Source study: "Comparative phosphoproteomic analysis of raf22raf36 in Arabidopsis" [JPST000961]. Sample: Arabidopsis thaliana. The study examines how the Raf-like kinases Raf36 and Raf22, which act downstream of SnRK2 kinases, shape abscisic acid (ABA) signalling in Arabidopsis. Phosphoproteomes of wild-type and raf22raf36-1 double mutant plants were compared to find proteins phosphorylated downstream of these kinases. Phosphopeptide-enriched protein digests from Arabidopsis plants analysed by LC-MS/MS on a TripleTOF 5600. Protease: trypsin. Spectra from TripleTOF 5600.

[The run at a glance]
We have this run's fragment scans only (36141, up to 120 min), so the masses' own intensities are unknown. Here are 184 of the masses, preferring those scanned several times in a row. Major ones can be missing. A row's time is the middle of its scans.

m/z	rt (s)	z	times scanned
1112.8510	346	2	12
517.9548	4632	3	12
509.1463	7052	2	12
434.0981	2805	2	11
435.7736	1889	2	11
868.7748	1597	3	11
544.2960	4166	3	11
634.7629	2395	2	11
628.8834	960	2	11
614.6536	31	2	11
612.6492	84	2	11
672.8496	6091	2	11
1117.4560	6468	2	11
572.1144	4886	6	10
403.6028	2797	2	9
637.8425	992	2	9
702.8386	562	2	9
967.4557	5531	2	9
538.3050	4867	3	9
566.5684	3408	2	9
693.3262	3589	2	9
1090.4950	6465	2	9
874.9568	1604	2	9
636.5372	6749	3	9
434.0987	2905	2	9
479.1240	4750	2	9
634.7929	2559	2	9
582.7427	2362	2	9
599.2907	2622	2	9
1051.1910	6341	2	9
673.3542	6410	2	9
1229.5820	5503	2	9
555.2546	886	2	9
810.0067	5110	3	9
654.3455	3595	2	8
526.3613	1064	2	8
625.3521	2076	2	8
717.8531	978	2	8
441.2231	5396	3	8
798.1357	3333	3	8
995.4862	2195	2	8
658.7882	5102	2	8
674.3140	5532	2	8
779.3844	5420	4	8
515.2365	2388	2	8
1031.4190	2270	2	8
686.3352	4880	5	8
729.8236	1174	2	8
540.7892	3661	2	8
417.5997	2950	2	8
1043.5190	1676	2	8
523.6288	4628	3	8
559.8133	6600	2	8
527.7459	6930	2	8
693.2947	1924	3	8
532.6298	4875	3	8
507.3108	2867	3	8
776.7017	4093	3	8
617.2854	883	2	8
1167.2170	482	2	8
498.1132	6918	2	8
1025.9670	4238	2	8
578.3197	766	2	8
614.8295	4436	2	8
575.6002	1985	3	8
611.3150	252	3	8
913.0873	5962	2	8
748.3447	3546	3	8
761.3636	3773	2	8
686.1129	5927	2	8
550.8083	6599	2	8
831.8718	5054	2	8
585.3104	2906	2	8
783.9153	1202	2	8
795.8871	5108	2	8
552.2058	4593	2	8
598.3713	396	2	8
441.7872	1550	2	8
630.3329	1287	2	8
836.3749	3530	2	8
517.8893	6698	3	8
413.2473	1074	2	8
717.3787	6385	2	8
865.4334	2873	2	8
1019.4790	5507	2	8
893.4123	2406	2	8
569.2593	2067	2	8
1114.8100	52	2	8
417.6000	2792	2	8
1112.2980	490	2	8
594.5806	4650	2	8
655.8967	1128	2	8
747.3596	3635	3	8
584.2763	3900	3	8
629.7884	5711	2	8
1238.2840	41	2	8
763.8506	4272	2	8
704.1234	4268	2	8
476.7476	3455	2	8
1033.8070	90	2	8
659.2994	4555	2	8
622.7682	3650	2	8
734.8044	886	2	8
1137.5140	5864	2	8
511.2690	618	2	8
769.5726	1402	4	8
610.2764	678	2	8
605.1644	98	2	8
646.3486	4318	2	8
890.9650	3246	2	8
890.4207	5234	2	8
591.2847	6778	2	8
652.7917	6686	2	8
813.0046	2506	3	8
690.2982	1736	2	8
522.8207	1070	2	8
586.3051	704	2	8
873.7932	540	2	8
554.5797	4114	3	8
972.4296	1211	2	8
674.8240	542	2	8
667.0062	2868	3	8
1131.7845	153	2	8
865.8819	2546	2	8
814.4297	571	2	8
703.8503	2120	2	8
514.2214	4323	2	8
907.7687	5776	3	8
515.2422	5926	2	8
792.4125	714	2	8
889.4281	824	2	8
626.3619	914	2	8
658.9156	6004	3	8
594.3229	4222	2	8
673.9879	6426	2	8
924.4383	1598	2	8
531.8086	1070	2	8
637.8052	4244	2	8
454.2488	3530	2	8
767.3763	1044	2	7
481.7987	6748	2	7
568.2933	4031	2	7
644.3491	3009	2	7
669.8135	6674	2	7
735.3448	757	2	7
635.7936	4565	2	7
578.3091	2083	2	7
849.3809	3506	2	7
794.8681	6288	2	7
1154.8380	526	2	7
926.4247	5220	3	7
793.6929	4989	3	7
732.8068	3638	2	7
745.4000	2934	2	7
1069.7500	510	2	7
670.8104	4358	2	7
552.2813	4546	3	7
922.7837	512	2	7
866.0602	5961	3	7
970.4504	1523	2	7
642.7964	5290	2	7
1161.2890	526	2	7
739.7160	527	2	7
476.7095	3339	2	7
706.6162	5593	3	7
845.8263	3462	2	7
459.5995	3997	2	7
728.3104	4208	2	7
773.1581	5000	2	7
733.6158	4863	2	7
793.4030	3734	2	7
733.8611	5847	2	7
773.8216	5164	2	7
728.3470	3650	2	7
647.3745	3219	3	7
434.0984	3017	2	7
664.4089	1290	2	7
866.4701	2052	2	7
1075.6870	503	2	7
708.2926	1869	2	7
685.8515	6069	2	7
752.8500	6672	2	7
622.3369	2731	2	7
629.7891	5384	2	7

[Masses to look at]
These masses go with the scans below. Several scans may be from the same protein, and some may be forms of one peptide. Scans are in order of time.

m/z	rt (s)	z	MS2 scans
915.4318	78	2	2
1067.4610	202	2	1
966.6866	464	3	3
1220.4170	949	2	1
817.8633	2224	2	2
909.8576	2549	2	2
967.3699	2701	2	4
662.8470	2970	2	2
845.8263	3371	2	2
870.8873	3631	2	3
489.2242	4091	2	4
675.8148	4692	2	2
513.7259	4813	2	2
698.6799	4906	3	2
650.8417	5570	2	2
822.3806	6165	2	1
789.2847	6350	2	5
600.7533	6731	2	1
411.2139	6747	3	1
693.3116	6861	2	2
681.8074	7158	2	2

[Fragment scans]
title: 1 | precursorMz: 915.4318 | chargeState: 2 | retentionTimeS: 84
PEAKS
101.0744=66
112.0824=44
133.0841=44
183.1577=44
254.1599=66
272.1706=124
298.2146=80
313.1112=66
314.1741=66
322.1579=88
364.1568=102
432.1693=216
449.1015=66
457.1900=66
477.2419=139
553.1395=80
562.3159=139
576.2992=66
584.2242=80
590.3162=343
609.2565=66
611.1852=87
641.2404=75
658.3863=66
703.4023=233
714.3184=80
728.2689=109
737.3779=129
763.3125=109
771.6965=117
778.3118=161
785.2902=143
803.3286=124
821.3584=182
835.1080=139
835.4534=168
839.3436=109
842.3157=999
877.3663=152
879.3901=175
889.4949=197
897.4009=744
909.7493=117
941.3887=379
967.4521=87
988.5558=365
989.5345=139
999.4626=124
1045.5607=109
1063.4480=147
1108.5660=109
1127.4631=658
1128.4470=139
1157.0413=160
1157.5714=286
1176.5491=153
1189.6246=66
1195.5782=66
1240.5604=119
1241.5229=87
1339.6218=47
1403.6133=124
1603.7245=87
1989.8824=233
Fragment matches: 322.16 = y2+ +M[+15.9949]R, 584.22 = y4+ +M[+15.9949]D, 641.24 = y5+ +G, 728.27 = y6+ +S, 785.29 = y7+ +G, 842.32 = y8+ +G, 941.39 = y9+ +V, 1127.46 = y10+ +W, 1240.56 = y11+ +I, 1403.61 = y12+ +Y, 298.21 = b3+ +IIA, 590.32 = b5+ +EY, 703.40 = b6+ +I, 889.49 = b7+ +W, 988.56 = b8+ +V, 1045.56 = b9+ +G, 1189.62 = b11+ +GS, 1176.55 = y11-CH4SO+, 1339.62 = y12-CH4SO+, 314.17 = int. IAE
Ranking: {"IIAEYIWVGGSGM[+15.9949]DM[+15.9949]R": 0.99}
Source protein: Glutamine synthetase cytosolic isozyme 1-2 (GLN1-2, Q8LCE1) (or a close relative)

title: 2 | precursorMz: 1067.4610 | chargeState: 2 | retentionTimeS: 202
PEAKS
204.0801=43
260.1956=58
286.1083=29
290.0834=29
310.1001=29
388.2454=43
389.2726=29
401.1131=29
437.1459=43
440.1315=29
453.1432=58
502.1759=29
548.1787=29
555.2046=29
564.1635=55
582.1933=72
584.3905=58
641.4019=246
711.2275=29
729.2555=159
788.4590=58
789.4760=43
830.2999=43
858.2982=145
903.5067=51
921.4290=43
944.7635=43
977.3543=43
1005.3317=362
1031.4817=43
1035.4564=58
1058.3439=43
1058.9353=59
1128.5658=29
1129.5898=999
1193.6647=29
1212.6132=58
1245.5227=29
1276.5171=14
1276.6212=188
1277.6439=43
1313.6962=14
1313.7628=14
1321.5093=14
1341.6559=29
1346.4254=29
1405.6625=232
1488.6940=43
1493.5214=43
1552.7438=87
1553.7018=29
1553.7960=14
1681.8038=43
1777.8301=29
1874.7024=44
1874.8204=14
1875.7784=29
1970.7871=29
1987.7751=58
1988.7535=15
Fragment matches: 260.20 = y2+ +IK, 641.40 = y7+, 788.46 = y8+ +F, 903.51 = y9+ +D, 1129.59 = y11+ +PE, 1276.62 = y12+ +M[+15.9949], 1405.66 = y13+ +E, 1552.74 = y14+ +F, 1681.80 = y15+ +E, 453.14 = b3+ +YEC[+57.0215], 582.19 = b4+ +E, 729.26 = b5+ +F, 858.30 = b6+ +E, 1005.33 = b7+ +M[+15.9949], 1493.52 = b11+, 1874.70 = b16+, 1987.78 = b17+ +I, 830.30 = a6+, 1035.46 = p-CH4SO++, 1058.94 = p-NH3++, 437.15 = int. C[+57.0215]EF
Ranking: {"YEC[+57.0215]EFEM[+15.9949]PEDFGPVGAIK": 0.99}
Source protein: Lipoxygenase 2, chloroplastic (LOX2, P38418)

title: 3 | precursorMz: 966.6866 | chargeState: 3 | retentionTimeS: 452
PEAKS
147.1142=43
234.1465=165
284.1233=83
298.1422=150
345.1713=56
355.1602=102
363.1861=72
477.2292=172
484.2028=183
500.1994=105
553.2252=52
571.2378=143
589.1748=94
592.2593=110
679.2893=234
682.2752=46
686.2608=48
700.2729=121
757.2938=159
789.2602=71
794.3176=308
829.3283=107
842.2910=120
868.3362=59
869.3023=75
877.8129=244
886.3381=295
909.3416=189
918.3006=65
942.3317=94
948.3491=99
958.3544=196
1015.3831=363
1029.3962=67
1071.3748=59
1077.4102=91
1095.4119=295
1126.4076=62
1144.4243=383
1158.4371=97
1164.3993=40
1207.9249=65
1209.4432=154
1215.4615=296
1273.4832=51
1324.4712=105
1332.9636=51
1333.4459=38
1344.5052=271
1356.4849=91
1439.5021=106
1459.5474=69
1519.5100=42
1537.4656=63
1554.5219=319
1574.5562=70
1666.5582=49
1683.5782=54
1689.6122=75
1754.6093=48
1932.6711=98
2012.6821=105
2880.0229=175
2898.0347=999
Fragment matches: 147.11 = y1+ +K, 234.15 = y2+ +S, 363.19 = y3+ +E, 477.23 = y4+ +N, 592.26 = y5+ +D, 679.29 = y6+ +S, 794.32 = y7+ +D, 909.34 = y8+ +D, 1095.41 = y10+ +EG, 1209.44 = y11+ +N, 1324.47 = y12+ +D, 1439.50 = y13+ +D, 1554.52 = y14+ +D, 1683.58 = y15+ +E, 842.29 = y15++, 1754.61 = y16+ +A, 877.81 = y16++, 942.33 = y17++ +E, 2012.68 = y18+ +E, 1071.37 = y19++ +E, 1164.40 = y21++ +DA, 1207.92 = y22++ +S, 1356.48 = y25++ +PAE, 284.12 = b3+ +DAP, 355.16 = b4+ +A, 484.20 = b5+ +E, 571.24 = b6+ +S, 686.26 = b7+ +D, 757.29 = b8+ +A, 886.34 = b9+ +E, 1015.38 = b10+ +E, 1144.42 = b11+ +E, 1215.46 = b12+ +A, 1344.51 = b13+ +E, 1459.55 = b14+ +D, 1574.56 = b15+ +D, 1689.61 = b16+ +D, 1932.67 = b18+ +NE, 345.17 = y3-H2O+, 948.35 = y9-H2O+, 1077.41 = y10-H2O+, 1666.56 = y15-NH3+, 869.30 = y16-NH3++, 553.23 = b6-H2O+, 868.34 = b9-H2O+, 1126.41 = b11-H2O+, 2898.03 = p+, 500.20 = int. PAESD
Ranking: {"DAPAESDAEEEAEDDDNEGDDSDNESK": 0.99}
Source protein: Calreticulin-1 (CRT1, O04151)

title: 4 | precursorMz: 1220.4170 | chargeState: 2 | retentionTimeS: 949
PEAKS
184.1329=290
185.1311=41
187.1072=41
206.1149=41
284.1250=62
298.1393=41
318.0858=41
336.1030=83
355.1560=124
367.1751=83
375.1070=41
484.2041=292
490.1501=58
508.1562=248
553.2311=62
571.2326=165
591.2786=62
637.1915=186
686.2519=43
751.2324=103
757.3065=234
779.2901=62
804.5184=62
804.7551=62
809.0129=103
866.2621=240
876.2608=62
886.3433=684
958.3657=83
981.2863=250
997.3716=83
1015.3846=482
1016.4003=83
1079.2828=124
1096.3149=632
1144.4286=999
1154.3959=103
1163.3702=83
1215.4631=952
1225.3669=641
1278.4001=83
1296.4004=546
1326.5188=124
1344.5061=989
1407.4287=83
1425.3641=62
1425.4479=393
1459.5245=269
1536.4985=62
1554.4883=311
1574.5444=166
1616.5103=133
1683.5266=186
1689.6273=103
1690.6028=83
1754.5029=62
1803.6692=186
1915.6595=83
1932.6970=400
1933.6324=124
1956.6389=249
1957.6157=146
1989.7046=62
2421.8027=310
Relative to scan 3, the neutral mass is about 458.22 Da lighter. Shared peaks include that scan's b9+, b10+, b11+, b12+, b13+, b14+, b15+ and b18+. Moved by the same mass: scan 3's y7+ to 336.10 (y3+ here), y10+ to 637.19 (y6+ here), y11+ to 751.23 (y7+ here), y12+ to 866.26 (y8+ here), y13+ to 981.29 (y9+ here).
Fragment matches: 336.10 = y3+ +DSD, 508.16 = y5+ +GD, 637.19 = y6+ +E, 751.23 = y7+ +N, 866.26 = y8+ +D, 981.29 = y9+ +D, 1096.31 = y10+ +D, 1225.37 = y11+ +E, 1296.40 = y12+ +A, 1425.45 = y13+ +E, 1554.49 = y14+ +E, 1683.53 = y15+ +E, 1956.64 = y18+ +SDA, 284.13 = b3+ +DAP, 355.16 = b4+ +A, 484.20 = b5+ +E, 571.23 = b6+ +S, 686.25 = b7+ +D, 757.31 = b8+ +A, 886.34 = b9+ +E, 1015.38 = b10+ +E, 1144.43 = b11+ +E, 1215.46 = b12+ +A, 1344.51 = b13+ +E, 1459.52 = b14+ +D, 1574.54 = b15+ +D, 1932.70 = b18+ +DNE, 1989.70 = b19+ +G, 490.15 = y5-H2O+, 1079.28 = y10-NH3+, 1278.40 = y12-H2O+, 1407.43 = y13-H2O+, 1536.50 = y14-H2O+, 553.23 = b6-H2O+, 997.37 = b10-H2O+, 1326.52 = b13-H2O+, 1915.66 = b18-NH3+, 298.14 = int. PAE
Ranking: {"DAPAESDAEEEAEDDDNEGDDSD": 0.99}
Source protein: Calreticulin-1 (CRT1, O04151)

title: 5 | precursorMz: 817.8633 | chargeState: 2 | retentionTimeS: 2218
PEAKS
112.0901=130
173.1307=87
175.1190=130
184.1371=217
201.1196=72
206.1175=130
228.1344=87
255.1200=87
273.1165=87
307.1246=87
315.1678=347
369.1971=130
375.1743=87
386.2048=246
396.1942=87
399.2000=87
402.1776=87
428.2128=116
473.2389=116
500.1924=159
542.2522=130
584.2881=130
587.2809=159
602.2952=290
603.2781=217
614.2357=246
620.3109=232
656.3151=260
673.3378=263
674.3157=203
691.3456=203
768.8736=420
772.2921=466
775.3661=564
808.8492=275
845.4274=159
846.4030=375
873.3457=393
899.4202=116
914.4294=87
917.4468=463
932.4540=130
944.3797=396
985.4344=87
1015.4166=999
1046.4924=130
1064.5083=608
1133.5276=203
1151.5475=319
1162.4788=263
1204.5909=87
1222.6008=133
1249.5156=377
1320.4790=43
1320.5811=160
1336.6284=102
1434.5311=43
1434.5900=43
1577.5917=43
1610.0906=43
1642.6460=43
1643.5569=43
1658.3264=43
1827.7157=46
Fragment matches: 175.12 = y1+ +R, 500.19 = y4+ +SAS[+79.9663], 614.24 = y5+ +N, 772.29 = y7+ +SA, 873.35 = y8+ +T, 944.38 = y9+ +A, 1015.42 = y10+ +A, 1162.48 = y11+ +F, 1249.52 = y12+ +S, 1320.58 = y13+ +A, 1434.59 = y14+ +N, 201.12 = b2+ +SL, 315.17 = b3+ +N, 386.20 = b4+ +A, 473.24 = b5+ +S, 620.31 = b6+ +F, 691.35 = b7+ +A, 587.28 = y6-H3PO4+, 775.37 = y8-H3PO4+, 917.45 = y10-H3PO4+, 1064.51 = y11-H3PO4+, 1151.55 = y12-H3PO4+, 1222.60 = y13-H3PO4+, 1336.63 = y14-H3PO4+, 602.30 = b6-H2O+, 603.28 = b6-NH3+, 673.34 = b7-H2O+, 674.32 = b7-NH3+, 845.43 = b9-H2O+, 846.40 = b9-NH3+, 932.45 = b10-H2O+, 173.13 = a2+, 768.87 = p-H3PO4++, 808.85 = p-H2O++, 228.13 = int. LN
Ranking: {"SLNASFAATSANSAS[+79.9663]R": 0.75, "SLNASFAATSANS[+79.9663]ASR": 0.20}
Too few site-determining ions to place the modification firmly.
Source protein: SEC1 family transport protein SLY1 (SLY1, Q9SL48)

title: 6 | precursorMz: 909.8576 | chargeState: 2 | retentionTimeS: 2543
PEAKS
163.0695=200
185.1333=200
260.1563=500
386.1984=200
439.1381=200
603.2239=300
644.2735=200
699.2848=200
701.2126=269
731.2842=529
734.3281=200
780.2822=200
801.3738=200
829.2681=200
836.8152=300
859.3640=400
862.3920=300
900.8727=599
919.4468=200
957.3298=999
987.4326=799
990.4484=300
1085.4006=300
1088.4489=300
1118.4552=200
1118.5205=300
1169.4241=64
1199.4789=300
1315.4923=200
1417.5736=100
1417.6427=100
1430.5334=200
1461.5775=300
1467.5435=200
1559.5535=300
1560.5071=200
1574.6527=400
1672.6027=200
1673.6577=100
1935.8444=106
Fragment matches: 260.16 = y2+ +LQ, 734.33 = y6+, 862.39 = y7+ +Q, 990.45 = y8+ +Q, 1118.52 = y9+ +Q, 701.21 = b5+, 829.27 = b6+ +Q, 957.33 = b7+ +Q, 1085.40 = b8+ +Q, 1315.49 = b10+ +TE, 1430.53 = b11+ +D, 1559.55 = b12+ +E, 859.36 = b7-H3PO4+, 987.43 = b8-H3PO4+, 1088.45 = b9-H3PO4+, 1169.42 = b9-NH3+, 1461.58 = b12-H3PO4+, 1574.65 = b13-H3PO4+, 900.87 = p-H2O++
Ranking: {"FQS[+79.9663]EEQQQTEDELQ": 0.98}
Source protein: Beta-casein (CSN2, P02666, Bos taurus), a common contaminant

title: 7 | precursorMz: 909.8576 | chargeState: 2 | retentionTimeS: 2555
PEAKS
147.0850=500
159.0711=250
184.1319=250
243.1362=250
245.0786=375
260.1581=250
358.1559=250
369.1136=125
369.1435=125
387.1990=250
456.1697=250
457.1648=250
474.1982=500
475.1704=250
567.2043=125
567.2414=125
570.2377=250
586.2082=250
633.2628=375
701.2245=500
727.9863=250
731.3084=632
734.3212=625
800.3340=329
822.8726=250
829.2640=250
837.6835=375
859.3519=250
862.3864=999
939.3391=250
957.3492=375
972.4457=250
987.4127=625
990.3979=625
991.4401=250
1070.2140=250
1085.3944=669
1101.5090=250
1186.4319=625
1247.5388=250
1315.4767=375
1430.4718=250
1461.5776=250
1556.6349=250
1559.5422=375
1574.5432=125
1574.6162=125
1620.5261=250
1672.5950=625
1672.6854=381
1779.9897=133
The same precursor as scan 6 and at about the same time. The peaks in common include that scan's b6+, b7+, b8+, b10+, b12+, y2+, y6+ and y7+.
Fragment matches: 260.16 = y2+ +LQ, 633.26 = y5+ +EDE, 734.32 = y6+ +T, 862.39 = y7+ +Q, 1247.54 = y10+ +EQQ, 701.22 = b5+, 829.26 = b6+ +Q, 957.35 = b7+ +Q, 1085.39 = b8+ +Q, 1186.43 = b9+ +T, 1315.48 = b10+ +E, 1559.54 = b12+ +DE, 243.14 = y2-NH3+, 972.45 = y8-H2O+, 474.20 = b4-H3PO4+, 731.31 = b6-H3PO4+, 859.35 = b7-H3PO4+, 939.34 = b7-H2O+, 987.41 = b8-H3PO4+, 1461.58 = b12-H3PO4+, 245.08 = int. ED
Ranking: {"FQS[+79.9663]EEQQQTEDELQ": 0.99}
Source protein: Beta-casein (CSN2, P02666, Bos taurus), a common contaminant

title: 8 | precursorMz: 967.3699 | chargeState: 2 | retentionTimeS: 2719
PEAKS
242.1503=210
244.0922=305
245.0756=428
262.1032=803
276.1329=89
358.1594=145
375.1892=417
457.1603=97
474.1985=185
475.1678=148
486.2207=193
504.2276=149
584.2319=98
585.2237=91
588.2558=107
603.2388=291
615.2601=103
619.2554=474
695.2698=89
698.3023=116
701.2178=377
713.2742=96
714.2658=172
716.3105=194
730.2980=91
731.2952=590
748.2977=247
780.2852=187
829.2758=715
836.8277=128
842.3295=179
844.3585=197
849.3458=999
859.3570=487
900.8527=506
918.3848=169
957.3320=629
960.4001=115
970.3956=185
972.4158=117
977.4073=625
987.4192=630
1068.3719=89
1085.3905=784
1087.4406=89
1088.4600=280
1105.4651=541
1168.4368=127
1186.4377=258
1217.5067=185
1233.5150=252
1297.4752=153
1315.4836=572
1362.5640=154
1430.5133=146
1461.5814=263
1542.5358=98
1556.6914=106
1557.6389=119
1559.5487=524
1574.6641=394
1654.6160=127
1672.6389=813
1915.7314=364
Relative to scan 6, this peptide measures about 115.02 Da heavier. Shared peaks include that scan's b5+, b6+, b7+, b8+, b10+, b11+ and b12+. Shifted by that mass: scan 6's y2+ to 375.19 (y3+ here), y6+ to 849.35 (y7+ here), y7+ to 977.41 (y8+ here), y8+ to 1105.47 (y9+ here).
Fragment matches: 262.10 = y2+ +QD, 375.19 = y3+ +L, 504.23 = y4+ +E, 619.26 = y5+ +D, 748.30 = y6+ +E, 849.35 = y7+ +T, 977.41 = y8+ +Q, 1105.47 = y9+ +Q, 1233.52 = y10+ +Q, 1362.56 = y11+ +E, 276.13 = b2+ +FQ, 701.22 = b5+ +S[+79.9663]EE, 829.28 = b6+ +Q, 957.33 = b7+ +Q, 1085.39 = b8+ +Q, 1186.44 = b9+ +T, 1315.48 = b10+ +E, 1430.51 = b11+ +D, 1559.55 = b12+ +E, 1672.64 = b13+ +L, 244.09 = y2-H2O+, 245.08 = y2-NH3+, 358.16 = y3-NH3+, 486.22 = y4-H2O+, 474.20 = b4-H3PO4+, 603.24 = b5-H3PO4+, 731.30 = b6-H3PO4+, 859.36 = b7-H3PO4+, 987.42 = b8-H3PO4+, 1068.37 = b8-NH3+, 1088.46 = b9-H3PO4+, 1168.44 = b9-H2O+, 1217.51 = b10-H3PO4+, 1297.48 = b10-H2O+, 1461.58 = b12-H3PO4+, 1542.54 = b12-NH3+, 1574.66 = b13-H3PO4+, 1654.62 = b13-H2O+, 918.38 = p-H3PO4++, 242.15 = int. LQ, 475.17 = int. TEDE
Ranking: {"FQS[+79.9663]EEQQQTEDELQD": 0.98}
Source protein: Beta-casein (CSN2, P02666, Bos taurus), a common contaminant

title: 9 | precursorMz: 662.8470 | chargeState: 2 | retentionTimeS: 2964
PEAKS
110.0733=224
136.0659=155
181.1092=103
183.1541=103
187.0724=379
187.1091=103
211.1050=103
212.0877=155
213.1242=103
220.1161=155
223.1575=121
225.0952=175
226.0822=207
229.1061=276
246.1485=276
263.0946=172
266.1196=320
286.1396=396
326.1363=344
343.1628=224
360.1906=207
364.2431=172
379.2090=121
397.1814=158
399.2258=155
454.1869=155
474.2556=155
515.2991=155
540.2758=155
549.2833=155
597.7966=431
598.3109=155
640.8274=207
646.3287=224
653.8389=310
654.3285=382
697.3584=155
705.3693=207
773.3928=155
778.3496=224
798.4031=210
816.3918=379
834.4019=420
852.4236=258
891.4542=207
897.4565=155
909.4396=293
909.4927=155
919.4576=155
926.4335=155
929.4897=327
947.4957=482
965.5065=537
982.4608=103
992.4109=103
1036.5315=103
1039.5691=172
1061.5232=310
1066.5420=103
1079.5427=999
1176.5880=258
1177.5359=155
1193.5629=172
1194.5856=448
Fragment matches: 246.15 = y2+ +NL, 360.19 = y3+ +N, 798.40 = y7+, 1039.57 = y9+ +IQ, 187.07 = b2+ +EG, 286.14 = b3+ +V, 399.23 = b4+ +I, 852.42 = b8+, 965.51 = b9+ +I, 1079.54 = b10+ +N, 540.28 = b10++, 343.16 = y3-NH3+, 909.44 = y8-NH3+, 646.33 = b6-H2O+, 834.40 = b8-H2O+, 947.50 = b9-H2O+, 474.26 = b9-H2O++, 1061.52 = b10-H2O+, 653.84 = p-H2O++, 654.33 = p-NH3++, 379.21 = int. IQH, 110.07 = imm(H)
Ranking: {"EGVIQHSTINNL": 0.99}
Source protein: 2-Cys peroxiredoxin BAS1-like, chloroplastic (At5g06290, Q9C5R8) (or a close relative)

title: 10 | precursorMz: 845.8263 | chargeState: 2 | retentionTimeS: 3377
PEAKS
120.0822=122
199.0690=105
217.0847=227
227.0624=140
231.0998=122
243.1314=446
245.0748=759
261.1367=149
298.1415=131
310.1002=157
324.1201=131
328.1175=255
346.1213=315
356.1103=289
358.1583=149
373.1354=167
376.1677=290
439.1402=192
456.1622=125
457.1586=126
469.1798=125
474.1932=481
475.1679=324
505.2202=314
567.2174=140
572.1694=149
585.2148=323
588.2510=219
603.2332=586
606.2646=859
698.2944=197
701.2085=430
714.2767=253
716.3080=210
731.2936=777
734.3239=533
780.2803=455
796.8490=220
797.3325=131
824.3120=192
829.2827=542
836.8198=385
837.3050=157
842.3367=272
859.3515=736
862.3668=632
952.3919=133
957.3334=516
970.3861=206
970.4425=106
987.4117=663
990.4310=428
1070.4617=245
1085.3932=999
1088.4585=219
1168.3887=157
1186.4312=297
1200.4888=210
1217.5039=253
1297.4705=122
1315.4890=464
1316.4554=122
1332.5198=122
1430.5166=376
Against scan 6, this peptide measures about 128.06 Da lighter. Shared peaks include scan 6's b5+, b6+, b7+, b8+, b10+ and b11+. Moved by the same mass: scan 6's y6+ to 606.26 (y5+ here), y7+ to 734.32 (y6+ here), y8+ to 862.37 (y7+ here).
Fragment matches: 376.17 = y3+ +DEL, 505.22 = y4+ +E, 606.26 = y5+ +T, 734.32 = y6+ +Q, 862.37 = y7+ +Q, 990.43 = y8+ +Q, 572.17 = b4+, 701.21 = b5+ +E, 829.28 = b6+ +Q, 957.33 = b7+ +Q, 1085.39 = b8+ +Q, 1186.43 = b9+ +T, 1315.49 = b10+ +E, 1430.52 = b11+ +D, 243.13 = y2-H2O+, 358.16 = y3-H2O+, 588.25 = y5-H2O+, 716.31 = y6-H2O+, 474.19 = b4-H3PO4+, 603.23 = b5-H3PO4+, 731.29 = b6-H3PO4+, 859.35 = b7-H3PO4+, 987.41 = b8-H3PO4+, 1088.46 = b9-H3PO4+, 1217.50 = b10-H3PO4+, 1297.47 = b10-H2O+, 1332.52 = b11-H3PO4+, 796.85 = p-H3PO4++, 836.82 = p-H2O++, 837.31 = p-NH3++, 245.07 = int. ED, 346.12 = int. TED, 475.17 = int. TEDE, 120.08 = imm(F)
Ranking: {"FQS[+79.9663]EEQQQTEDEL": 0.98}
Source protein: Beta-casein (CSN2, P02666, Bos taurus), a common contaminant

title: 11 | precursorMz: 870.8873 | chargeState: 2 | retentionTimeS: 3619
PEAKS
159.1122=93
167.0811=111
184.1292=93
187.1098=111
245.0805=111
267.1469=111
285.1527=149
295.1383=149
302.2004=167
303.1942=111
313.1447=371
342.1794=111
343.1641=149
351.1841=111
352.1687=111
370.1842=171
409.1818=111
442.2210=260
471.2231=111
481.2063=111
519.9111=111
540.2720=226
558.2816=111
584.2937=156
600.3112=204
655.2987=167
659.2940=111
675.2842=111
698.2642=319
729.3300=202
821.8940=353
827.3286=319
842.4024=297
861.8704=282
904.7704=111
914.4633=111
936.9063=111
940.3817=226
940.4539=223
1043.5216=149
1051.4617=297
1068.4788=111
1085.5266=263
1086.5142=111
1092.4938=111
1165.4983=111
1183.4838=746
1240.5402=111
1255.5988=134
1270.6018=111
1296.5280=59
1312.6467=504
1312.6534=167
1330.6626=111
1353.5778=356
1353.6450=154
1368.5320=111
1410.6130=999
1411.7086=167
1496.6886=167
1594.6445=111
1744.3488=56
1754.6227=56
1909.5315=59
Fragment matches: 698.26 = y6+, 827.33 = y7+ +E, 1068.48 = y9+ +QL, 1183.48 = y10+ +D, 1353.58 = y12+ +GL, 1410.61 = y13+ +G, 558.28 = b7+, 914.46 = b10+ +DQL, 1594.64 = b16+, 442.22 = y4-H3PO4+, 729.33 = y7-H3PO4+, 1085.53 = y10-H3PO4+, 1165.50 = y10-H2O+, 1255.60 = y12-H3PO4+, 1312.65 = y13-H3PO4+, 1411.71 = y14-H3PO4+, 313.14 = b4-H2O+, 540.27 = b7-H2O+, 655.30 = b8-H2O+, 1270.60 = b14-H3PO4+, 1496.69 = b16-H3PO4+, 821.89 = p-H3PO4++, 861.87 = p-H2O++
Ranking: {"GSSVGGLDQLESAS[+79.9663]PEK": 0.95}
Source protein: Transcription factor GTE9 (GTE9, Q93YS6)

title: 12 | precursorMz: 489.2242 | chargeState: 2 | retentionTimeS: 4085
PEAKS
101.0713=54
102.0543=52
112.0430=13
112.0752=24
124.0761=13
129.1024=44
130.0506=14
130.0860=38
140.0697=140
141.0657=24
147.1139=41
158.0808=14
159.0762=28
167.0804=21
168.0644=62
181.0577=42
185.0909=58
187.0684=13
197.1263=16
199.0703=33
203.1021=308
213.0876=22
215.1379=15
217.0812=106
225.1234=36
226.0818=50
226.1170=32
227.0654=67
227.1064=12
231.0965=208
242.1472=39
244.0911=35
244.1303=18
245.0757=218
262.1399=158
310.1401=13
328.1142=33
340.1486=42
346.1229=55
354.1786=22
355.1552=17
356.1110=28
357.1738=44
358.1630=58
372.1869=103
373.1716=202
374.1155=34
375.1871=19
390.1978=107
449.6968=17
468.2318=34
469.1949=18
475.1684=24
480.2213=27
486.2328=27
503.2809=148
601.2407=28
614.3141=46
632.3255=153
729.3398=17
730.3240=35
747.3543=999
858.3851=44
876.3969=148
Fragment matches: 147.11 = y1+ +K, 262.14 = y2+ +D, 390.20 = y3+ +Q, 503.28 = y4+ +L, 632.33 = y5+ +E, 747.35 = y6+ +D, 876.40 = y7+ +E, 231.10 = b2+ +TE, 346.12 = b3+ +D, 475.17 = b4+ +E, 129.10 = y1-H2O+, 130.09 = y1-NH3+, 244.13 = y2-H2O+, 372.19 = y3-H2O+, 373.17 = y3-NH3+, 614.31 = y5-H2O+, 729.34 = y6-H2O+, 730.32 = y6-NH3+, 858.39 = y7-H2O+, 213.09 = b2-H2O+, 328.11 = b3-H2O+, 203.10 = a2+, 480.22 = p-H2O++, 217.08 = int. ED-CO, 227.07 = int. ED-H2O, 244.09 = int. QD, 245.08 = int. ED, 340.15 = int. DEL-H2O, 358.16 = int. DEL, 101.07 = imm(Q), 102.05 = imm(E)
Ranking: {"TEDELQDK": 0.99}
Source protein: Beta-casein (CSN2, P02666, Bos taurus), a common contaminant

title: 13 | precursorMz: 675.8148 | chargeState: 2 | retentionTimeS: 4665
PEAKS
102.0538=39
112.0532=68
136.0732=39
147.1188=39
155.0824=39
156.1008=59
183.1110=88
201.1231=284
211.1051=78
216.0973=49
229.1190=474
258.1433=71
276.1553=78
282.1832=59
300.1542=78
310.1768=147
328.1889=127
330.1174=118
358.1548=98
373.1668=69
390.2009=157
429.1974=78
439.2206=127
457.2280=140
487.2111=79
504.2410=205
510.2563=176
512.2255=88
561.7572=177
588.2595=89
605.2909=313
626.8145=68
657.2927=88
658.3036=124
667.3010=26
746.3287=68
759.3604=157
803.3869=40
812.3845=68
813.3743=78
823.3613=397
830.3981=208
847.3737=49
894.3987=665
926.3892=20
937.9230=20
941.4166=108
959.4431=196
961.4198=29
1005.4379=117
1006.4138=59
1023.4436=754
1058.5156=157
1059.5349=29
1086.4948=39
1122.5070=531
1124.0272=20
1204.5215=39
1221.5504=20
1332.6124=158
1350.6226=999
Fragment matches: 276.16 = y2+ +EK, 390.20 = y3+ +N, 504.24 = y4+ +N, 605.29 = y5+ +T, 823.36 = y7+ +M[+15.9949]A, 894.40 = y8+ +A, 1023.44 = y9+ +E, 512.23 = y9++, 1122.51 = y10+ +V, 561.76 = y10++, 229.12 = b2+ +EV, 328.19 = b3+ +V, 457.23 = b4+ +E, 746.33 = b7+ +AM[+15.9949]A, 847.37 = b8+ +T, 961.42 = b9+ +N, 1204.52 = b11+ +NE, 258.14 = y2-H2O+, 373.17 = y3-NH3+, 487.21 = y4-NH3+, 588.26 = y5-NH3+, 658.30 = y6-H2O+, 759.36 = y7-CH4SO+, 830.40 = y8-CH4SO+, 959.44 = y9-CH4SO+, 1005.44 = y9-H2O+, 1006.41 = y9-NH3+, 1058.52 = y10-CH4SO+, 211.11 = b2-H2O+, 310.18 = b3-H2O+, 439.22 = b4-H2O+, 510.26 = b5-H2O+, 657.29 = b6-H2O+, 102.05 = a1+, 201.12 = a2+, 667.30 = p-NH3++, 1350.62 = p+, 216.10 = int. TN, 300.15 = int. VEA
Ranking: {"EVVEAM[+15.9949]ATNNEK": 0.99}
Source protein: NADP-dependent malic enzyme 2 (NADP-ME2, Q9LYG3)

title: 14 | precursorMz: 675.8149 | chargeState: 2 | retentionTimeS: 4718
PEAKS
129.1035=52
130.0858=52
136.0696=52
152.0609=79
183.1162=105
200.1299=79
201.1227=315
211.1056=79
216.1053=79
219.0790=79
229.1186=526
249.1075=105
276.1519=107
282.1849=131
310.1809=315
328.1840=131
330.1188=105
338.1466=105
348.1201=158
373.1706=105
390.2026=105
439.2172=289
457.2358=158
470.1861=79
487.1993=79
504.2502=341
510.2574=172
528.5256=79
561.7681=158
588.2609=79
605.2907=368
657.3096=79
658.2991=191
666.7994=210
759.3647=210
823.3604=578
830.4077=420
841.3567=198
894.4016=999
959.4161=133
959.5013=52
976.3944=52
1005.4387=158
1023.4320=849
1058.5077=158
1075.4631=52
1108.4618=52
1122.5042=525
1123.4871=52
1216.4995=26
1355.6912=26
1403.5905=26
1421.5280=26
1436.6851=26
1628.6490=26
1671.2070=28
The same precursor as scan 13. Shared peaks include scan 13's y3+, y4+, y5+, y7+, y8+, y9+, y10+ and y10++.
Fragment matches: 276.15 = y2+ +EK, 390.20 = y3+ +N, 504.25 = y4+ +N, 605.29 = y5+ +T, 823.36 = y7+ +M[+15.9949]A, 894.40 = y8+ +A, 1023.43 = y9+ +E, 1122.50 = y10+ +V, 561.77 = y10++, 229.12 = b2+ +EV, 328.18 = b3+ +V, 457.24 = b4+ +E, 1075.46 = b10+, 129.10 = y1-H2O+, 130.09 = y1-NH3+, 373.17 = y3-NH3+, 588.26 = y5-NH3+, 759.36 = y7-CH4SO+, 1005.44 = y9-H2O+, 1058.51 = y10-CH4SO+, 211.11 = b2-H2O+, 310.18 = b3-H2O+, 439.22 = b4-H2O+, 510.26 = b5-H2O+, 201.12 = a2+, 666.80 = p-H2O++, 219.08 = int. AM[+15.9949], 348.12 = int. EAM[+15.9949]
Ranking: {"EVVEAM[+15.9949]ATNNEK": 0.99}
Source protein: NADP-dependent malic enzyme 2 (NADP-ME2, Q9LYG3)

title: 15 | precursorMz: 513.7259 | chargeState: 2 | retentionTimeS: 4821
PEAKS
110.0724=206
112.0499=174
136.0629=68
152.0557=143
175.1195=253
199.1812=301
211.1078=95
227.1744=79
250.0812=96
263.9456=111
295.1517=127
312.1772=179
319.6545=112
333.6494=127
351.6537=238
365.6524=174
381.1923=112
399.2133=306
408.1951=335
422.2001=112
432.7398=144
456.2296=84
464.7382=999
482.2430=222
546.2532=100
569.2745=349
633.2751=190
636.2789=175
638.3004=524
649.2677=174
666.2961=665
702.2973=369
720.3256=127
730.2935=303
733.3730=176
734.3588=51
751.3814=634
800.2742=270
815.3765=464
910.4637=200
Fragment matches: 175.12 = y1+ +R, 312.18 = y2+ +H, 399.21 = y3+ +S, 546.25 = y4+ +M[+15.9949], 633.28 = y5+ +S, 800.27 = y6+ +S[+79.9663], 227.17 = b2+ +IL, 295.15 = y2-NH3+, 381.19 = y3-H2O+, 482.24 = y4-CH4SO+, 569.27 = y5-CH4SO+, 702.30 = y6-H3PO4+, 351.65 = y6-H3PO4++, 815.38 = y7-H3PO4+, 408.20 = y7-H3PO4++, 199.18 = a2+, 464.74 = p-H3PO4++, 110.07 = imm(H)
Ranking: {"ILS[+79.9663]SM[+15.9949]SHR": 0.95}
Source protein: Soluble inorganic pyrophosphatase 4 (PPA4, Q9LFF9)

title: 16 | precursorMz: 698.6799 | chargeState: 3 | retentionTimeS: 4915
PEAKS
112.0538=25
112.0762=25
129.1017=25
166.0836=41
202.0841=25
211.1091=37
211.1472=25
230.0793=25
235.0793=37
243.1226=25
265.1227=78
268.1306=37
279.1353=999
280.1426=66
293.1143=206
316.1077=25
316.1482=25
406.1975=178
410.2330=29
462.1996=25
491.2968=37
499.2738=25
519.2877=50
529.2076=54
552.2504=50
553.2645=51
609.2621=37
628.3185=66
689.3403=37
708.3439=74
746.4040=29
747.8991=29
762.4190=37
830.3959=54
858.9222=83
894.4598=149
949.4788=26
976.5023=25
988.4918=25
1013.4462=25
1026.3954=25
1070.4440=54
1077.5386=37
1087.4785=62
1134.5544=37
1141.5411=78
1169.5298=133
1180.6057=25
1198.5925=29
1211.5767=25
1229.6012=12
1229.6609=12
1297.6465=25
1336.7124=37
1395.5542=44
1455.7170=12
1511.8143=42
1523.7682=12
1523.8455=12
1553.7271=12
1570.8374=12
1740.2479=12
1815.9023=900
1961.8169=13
Fragment matches: 279.14 = y2+ +PY, 293.11 = b2+ +YE, 406.20 = b3+ +L, 519.29 = b4+ +L, 1198.59 = b10+, 628.32 = b11++ +G, 830.40 = b15++, 858.92 = b16++ +G, 1815.90 = b17+ +V, 1180.61 = b10-H2O+, 1336.71 = b12-H2O+, 265.12 = a2+, 609.26 = int. PTSEHG
Ranking: {"YELLKPTSEHGVTGM[+15.9949]GVPY": 0.85}
Source protein: Lipoxygenase 2, chloroplastic (LOX2, P38418)

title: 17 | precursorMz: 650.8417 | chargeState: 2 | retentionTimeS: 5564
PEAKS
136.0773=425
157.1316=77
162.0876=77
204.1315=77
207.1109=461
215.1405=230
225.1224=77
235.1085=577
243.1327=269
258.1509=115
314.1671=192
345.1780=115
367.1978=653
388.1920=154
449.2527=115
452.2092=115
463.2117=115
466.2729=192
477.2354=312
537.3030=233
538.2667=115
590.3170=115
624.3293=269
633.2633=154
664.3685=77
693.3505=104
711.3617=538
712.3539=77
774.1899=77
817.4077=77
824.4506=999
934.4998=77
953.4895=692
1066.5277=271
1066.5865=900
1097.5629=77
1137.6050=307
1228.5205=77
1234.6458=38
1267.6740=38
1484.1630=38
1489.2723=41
Fragment matches: 204.13 = y2+ +GK, 367.20 = y3+ +Y, 466.27 = y4+ +V, 537.30 = y5+ +A, 624.33 = y6+ +S, 711.36 = y7+ +S, 824.45 = y8+ +L, 953.49 = y9+ +E, 1066.59 = y10+ +L, 1137.61 = y11+ +A, 235.11 = b2+ +YA, 477.24 = b4+ +LE, 590.32 = b5+ +L, 934.50 = b9+, 1097.56 = b10+ +Y, 693.35 = y7-H2O+, 817.41 = b8-H2O+, 207.11 = a2+, 215.14 = int. LE-CO, 225.12 = int. LE-H2O, 243.13 = int. LE, 345.18 = int. SSAV, 136.08 = imm(Y)
Ranking: {"YALELSSAVYGK": 0.99}
Source protein: Lipoxygenase 2, chloroplastic (LOX2, P38418)

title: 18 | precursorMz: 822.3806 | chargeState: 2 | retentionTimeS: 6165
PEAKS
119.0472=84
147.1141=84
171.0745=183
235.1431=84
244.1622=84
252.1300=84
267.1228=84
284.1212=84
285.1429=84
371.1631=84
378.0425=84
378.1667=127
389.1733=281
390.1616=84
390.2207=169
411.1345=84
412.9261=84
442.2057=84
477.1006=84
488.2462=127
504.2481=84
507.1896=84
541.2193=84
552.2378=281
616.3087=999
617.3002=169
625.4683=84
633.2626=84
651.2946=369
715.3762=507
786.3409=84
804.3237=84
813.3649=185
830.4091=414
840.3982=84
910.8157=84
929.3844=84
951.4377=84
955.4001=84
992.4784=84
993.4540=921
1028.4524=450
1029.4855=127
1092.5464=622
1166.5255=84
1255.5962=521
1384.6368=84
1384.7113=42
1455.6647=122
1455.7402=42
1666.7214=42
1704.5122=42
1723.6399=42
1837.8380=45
Fragment matches: 147.11 = y1+ +K, 390.22 = y3+ +GW, 616.31 = y5+ +PE, 715.38 = y6+ +V, 830.41 = y7+ +D, 993.45 = y8+ +Y, 1092.55 = y9+ +V, 1255.60 = y10+ +Y, 1384.64 = y11+ +E, 1455.66 = y12+ +A, 389.17 = b4+, 552.24 = b5+ +Y, 651.29 = b6+ +V, 929.38 = b8+ +YD, 1028.45 = b9+ +V, 171.07 = b2-H2O+, 371.16 = b4-H2O+, 813.36 = p-H2O++, 284.12 = int. PEG, 378.17 = int. VYD
Ranking: {"TSAEYVYDVPEGWK": 0.99}
Source protein: Thylakoid lumenal 19 kDa protein, chloroplastic (At3g63540, P82658)

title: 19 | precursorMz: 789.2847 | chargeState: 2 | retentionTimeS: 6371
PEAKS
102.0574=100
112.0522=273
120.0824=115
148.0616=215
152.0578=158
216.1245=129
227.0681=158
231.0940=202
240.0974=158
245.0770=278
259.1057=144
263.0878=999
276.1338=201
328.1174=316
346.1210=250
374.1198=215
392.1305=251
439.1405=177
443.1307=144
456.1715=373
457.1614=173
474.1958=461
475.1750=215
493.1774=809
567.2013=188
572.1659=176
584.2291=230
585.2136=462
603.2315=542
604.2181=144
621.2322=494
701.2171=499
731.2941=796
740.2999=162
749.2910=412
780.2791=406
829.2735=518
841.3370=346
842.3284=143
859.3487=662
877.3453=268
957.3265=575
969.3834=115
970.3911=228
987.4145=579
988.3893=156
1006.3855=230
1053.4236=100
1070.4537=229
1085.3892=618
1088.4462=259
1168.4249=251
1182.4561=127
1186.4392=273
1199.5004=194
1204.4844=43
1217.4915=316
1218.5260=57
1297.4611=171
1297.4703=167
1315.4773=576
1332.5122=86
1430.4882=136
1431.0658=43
Compared with scan 10, this peptide measures about 113.08 Da lighter. Recurring here: that scan's b4+, b5+, b6+, b7+, b8+, b9+, b10+ and b11+. Moved by the same mass: that scan's y3+ to 263.09 (y2+ here), y4+ to 392.13 (y3+ here), y5+ to 493.18 (y4+ here), y6+ to 621.23 (y5+ here), y7+ to 749.29 (y6+ here).
Fragment matches: 148.06 = y1+ +E, 263.09 = y2+ +D, 392.13 = y3+ +E, 493.18 = y4+ +T, 621.23 = y5+ +Q, 749.29 = y6+ +Q, 877.35 = y7+ +Q, 1006.39 = y8+ +E, 276.13 = b2+ +FQ, 443.13 = b3+ +S[+79.9663], 572.17 = b4+ +E, 701.22 = b5+ +E, 829.27 = b6+ +Q, 957.33 = b7+ +Q, 1085.39 = b8+ +Q, 1186.44 = b9+ +T, 1315.48 = b10+ +E, 1430.49 = b11+ +D, 245.08 = y2-H2O+, 374.12 = y3-H2O+, 475.18 = y4-H2O+, 604.22 = y5-NH3+, 988.39 = y8-H2O+, 259.11 = b2-NH3+, 474.20 = b4-H3PO4+, 603.23 = b5-H3PO4+, 731.29 = b6-H3PO4+, 859.35 = b7-H3PO4+, 987.41 = b8-H3PO4+, 1088.45 = b9-H3PO4+, 1168.42 = b9-H2O+, 1217.49 = b10-H3PO4+, 1297.47 = b10-H2O+, 1332.51 = b11-H3PO4+, 740.30 = p-H3PO4++, 780.28 = p-H2O++, 346.12 = int. TED, 120.08 = imm(F)
Ranking: {"FQS[+79.9663]EEQQQTEDE": 0.99}
Source protein: Beta-casein (CSN2, P02666, Bos taurus), a common contaminant

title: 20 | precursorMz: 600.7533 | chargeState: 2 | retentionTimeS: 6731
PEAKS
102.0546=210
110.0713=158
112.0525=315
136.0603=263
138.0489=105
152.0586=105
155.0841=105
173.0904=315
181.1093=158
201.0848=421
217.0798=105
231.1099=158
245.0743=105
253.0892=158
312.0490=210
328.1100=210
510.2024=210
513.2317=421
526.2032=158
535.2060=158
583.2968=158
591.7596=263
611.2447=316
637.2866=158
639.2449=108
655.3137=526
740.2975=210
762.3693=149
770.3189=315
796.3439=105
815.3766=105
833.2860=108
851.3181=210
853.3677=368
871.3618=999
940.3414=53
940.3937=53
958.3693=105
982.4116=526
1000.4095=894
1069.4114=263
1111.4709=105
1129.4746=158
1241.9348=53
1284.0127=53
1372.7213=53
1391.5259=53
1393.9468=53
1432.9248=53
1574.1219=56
Fragment matches: 513.23 = y4+, 655.31 = y6+ +AA, 770.32 = y7+ +D, 871.36 = y8+ +T, 1000.41 = y9+ +E, 1129.47 = y10+ +E, 201.08 = b2+ +AE, 1069.41 = b10+, 535.21 = b10++, 637.29 = y6-H2O+, 853.37 = y8-H2O+, 982.41 = y9-H2O+, 1111.47 = y10-H2O+, 526.20 = b10-H2O++, 173.09 = a2+, 591.76 = p-H2O++, 217.08 = int. TD, 245.07 = int. DE, 102.05 = imm(E), 110.07 = imm(H)
Ranking: {"AEETDAAHDEL": 0.99}
Source protein: Calreticulin-1 (CRT1, O04151)

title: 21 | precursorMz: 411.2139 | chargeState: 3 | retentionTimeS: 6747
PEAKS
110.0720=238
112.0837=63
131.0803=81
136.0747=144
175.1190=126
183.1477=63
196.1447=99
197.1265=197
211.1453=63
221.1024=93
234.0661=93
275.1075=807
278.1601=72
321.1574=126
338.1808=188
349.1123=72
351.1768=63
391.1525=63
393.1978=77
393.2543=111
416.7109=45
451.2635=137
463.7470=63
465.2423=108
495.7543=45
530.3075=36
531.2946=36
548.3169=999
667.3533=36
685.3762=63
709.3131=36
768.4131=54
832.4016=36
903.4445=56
Fragment matches: 175.12 = y1+ +R, 338.18 = y2+ +Y, 451.26 = y3+ +I, 548.32 = y4+ +P, 685.38 = y5+ +H, 832.40 = y6+ +M[+15.9949], 416.71 = y6++, 903.44 = y7+ +A, 321.16 = y2-NH3+, 530.31 = y4-H2O+, 531.29 = y4-NH3+, 768.41 = y6-CH4SO+, 183.15 = int. PI-CO, 211.15 = int. PI, 110.07 = imm(H), 136.07 = imm(Y)
Ranking: {"QLSAM[+15.9949]HPIYR": 0.99}
Source protein: Lipoxygenase 2, chloroplastic (LOX2, P38418)

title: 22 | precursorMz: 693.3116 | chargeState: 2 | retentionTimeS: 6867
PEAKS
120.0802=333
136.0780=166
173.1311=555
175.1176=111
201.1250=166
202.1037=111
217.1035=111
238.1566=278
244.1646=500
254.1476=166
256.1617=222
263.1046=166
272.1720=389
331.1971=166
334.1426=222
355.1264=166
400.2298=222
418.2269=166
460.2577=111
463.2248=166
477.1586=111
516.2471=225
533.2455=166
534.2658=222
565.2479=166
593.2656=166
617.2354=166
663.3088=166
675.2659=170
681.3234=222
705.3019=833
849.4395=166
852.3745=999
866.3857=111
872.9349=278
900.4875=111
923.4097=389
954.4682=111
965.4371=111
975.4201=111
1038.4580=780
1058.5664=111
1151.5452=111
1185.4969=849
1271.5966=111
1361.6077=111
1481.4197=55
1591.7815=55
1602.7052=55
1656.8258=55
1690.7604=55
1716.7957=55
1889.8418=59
Fragment matches: 244.16 = y2+ +PK, 331.20 = y3+ +S, 418.23 = y4+ +S, 705.30 = y7+ +GDD, 852.37 = y8+ +F, 923.41 = y9+ +A, 1038.46 = y10+ +D, 1185.50 = y11+ +F, 593.27 = y11++, 201.13 = b2+ +SL, 463.22 = b4+ +FD, 534.27 = b5+ +A, 681.32 = b6+ +F, 516.25 = b5-H2O+, 663.31 = b6-H2O+, 173.13 = a2+, 263.10 = int. FD, 120.08 = imm(F)
Ranking: {"SLFDAFGDDSSPK": 0.99}
Source protein: Metacaspase-4 (AMC4, O64517)

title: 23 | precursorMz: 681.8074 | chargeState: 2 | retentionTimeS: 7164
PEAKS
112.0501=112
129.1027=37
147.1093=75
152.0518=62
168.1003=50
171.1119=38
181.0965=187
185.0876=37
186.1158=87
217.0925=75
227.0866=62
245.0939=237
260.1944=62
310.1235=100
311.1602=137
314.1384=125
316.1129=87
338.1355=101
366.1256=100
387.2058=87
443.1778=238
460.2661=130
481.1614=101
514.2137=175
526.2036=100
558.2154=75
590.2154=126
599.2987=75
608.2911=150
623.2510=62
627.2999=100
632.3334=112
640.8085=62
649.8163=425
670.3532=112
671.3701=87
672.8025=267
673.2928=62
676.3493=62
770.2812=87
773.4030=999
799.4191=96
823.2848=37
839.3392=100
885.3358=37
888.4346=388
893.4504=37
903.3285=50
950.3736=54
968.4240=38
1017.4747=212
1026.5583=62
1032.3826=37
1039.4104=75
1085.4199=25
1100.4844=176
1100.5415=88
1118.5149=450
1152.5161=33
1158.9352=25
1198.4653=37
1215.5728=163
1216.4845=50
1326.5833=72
Fragment matches: 260.19 = y2+ +LK, 676.35 = y6+, 773.40 = y7+ +P, 387.21 = y7++, 888.43 = y8+ +D, 1017.47 = y9+ +E, 1118.51 = y10+ +T, 1215.57 = y11+ +P, 608.29 = y11++, 245.09 = b2+ +M[+15.9949]P, 590.22 = b5+ +TED, 903.33 = b8+ +PTD, 1032.38 = b9+ +E, 1216.48 = b11+ +AL, 129.10 = y1-H2O+, 181.10 = b2-CH4SO+, 227.09 = b2-H2O+, 839.34 = b8-CH4SO+, 885.34 = b8-H2O+, 1085.42 = b10-H2O+, 672.80 = p-H2O++, 673.29 = p-NH3++, 316.11 = int. DEA, 443.18 = int. PTED, 514.21 = int. PTDEA, 627.30 = int. PTDEAL
Ranking: {"M[+15.9949]PTEDPTDEALK": 0.99}
Source protein: Lipoxygenase 2, chloroplastic (LOX2, P38418)

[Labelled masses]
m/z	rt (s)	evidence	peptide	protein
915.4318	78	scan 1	IIAEYIWVGGSGM[+15.9949]DM[+15.9949]R	GLN1-2 (or a close relative)
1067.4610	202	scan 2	YEC[+57.0215]EFEM[+15.9949]PEDFGPVGAIK	LOX2
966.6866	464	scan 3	DAPAESDAEEEAEDDDNEGDDSDNESK	CRT1
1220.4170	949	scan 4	DAPAESDAEEEAEDDDNEGDDSD	CRT1
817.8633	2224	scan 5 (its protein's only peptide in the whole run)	SLNASFAATSANSAS[+79.9663]R (site uncertain)	SLY1 (rests on one peptide)
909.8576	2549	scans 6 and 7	FQS[+79.9663]EEQQQTEDELQ	CSN2 of Bos taurus, a contaminant
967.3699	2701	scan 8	FQS[+79.9663]EEQQQTEDELQD	CSN2 of Bos taurus, a contaminant
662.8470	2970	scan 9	EGVIQHSTINNL	At5g06290 (or a close relative)
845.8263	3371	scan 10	FQS[+79.9663]EEQQQTEDEL	CSN2 of Bos taurus, a contaminant
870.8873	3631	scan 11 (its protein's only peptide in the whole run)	GSSVGGLDQLESAS[+79.9663]PEK	GTE9 (rests on one peptide)
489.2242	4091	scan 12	TEDELQDK	CSN2 of Bos taurus, a contaminant
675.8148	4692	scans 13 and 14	EVVEAM[+15.9949]ATNNEK	NADP-ME2
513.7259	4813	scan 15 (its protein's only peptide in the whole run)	ILS[+79.9663]SM[+15.9949]SHR	PPA4 (rests on one peptide)
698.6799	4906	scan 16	YELLKPTSEHGVTGM[+15.9949]GVPY	LOX2
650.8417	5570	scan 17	YALELSSAVYGK	LOX2
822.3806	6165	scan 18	TSAEYVYDVPEGWK	At3g63540
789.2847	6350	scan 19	FQS[+79.9663]EEQQQTEDE	CSN2 of Bos taurus, a contaminant
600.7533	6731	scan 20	AEETDAAHDEL	CRT1
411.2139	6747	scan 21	QLSAM[+15.9949]HPIYR	LOX2
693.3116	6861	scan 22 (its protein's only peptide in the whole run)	SLFDAFGDDSSPK	AMC4 (rests on one peptide)
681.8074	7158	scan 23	M[+15.9949]PTEDPTDEALK	LOX2

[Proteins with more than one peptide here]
- Scans 2, 16, 17, 21 and 23: 5 peptides of Lipoxygenase 2, chloroplastic (LOX2, P38418). These scans cover residues 137-154, 572-581, 617-628, 771-782 and 874-892 of its 896 residues.
- Scans 3, 4 and 20: 3 peptides of Calreticulin-1 (CRT1, O04151). These scans cover residues 376-402 and 415-425 of its 425 residues.
- Scans 6, 7, 8, 10, 12 and 19: 5 peptides of Beta-casein (CSN2, P02666, Bos taurus), a common contaminant. These scans cover residues 48-63 of its 224 residues.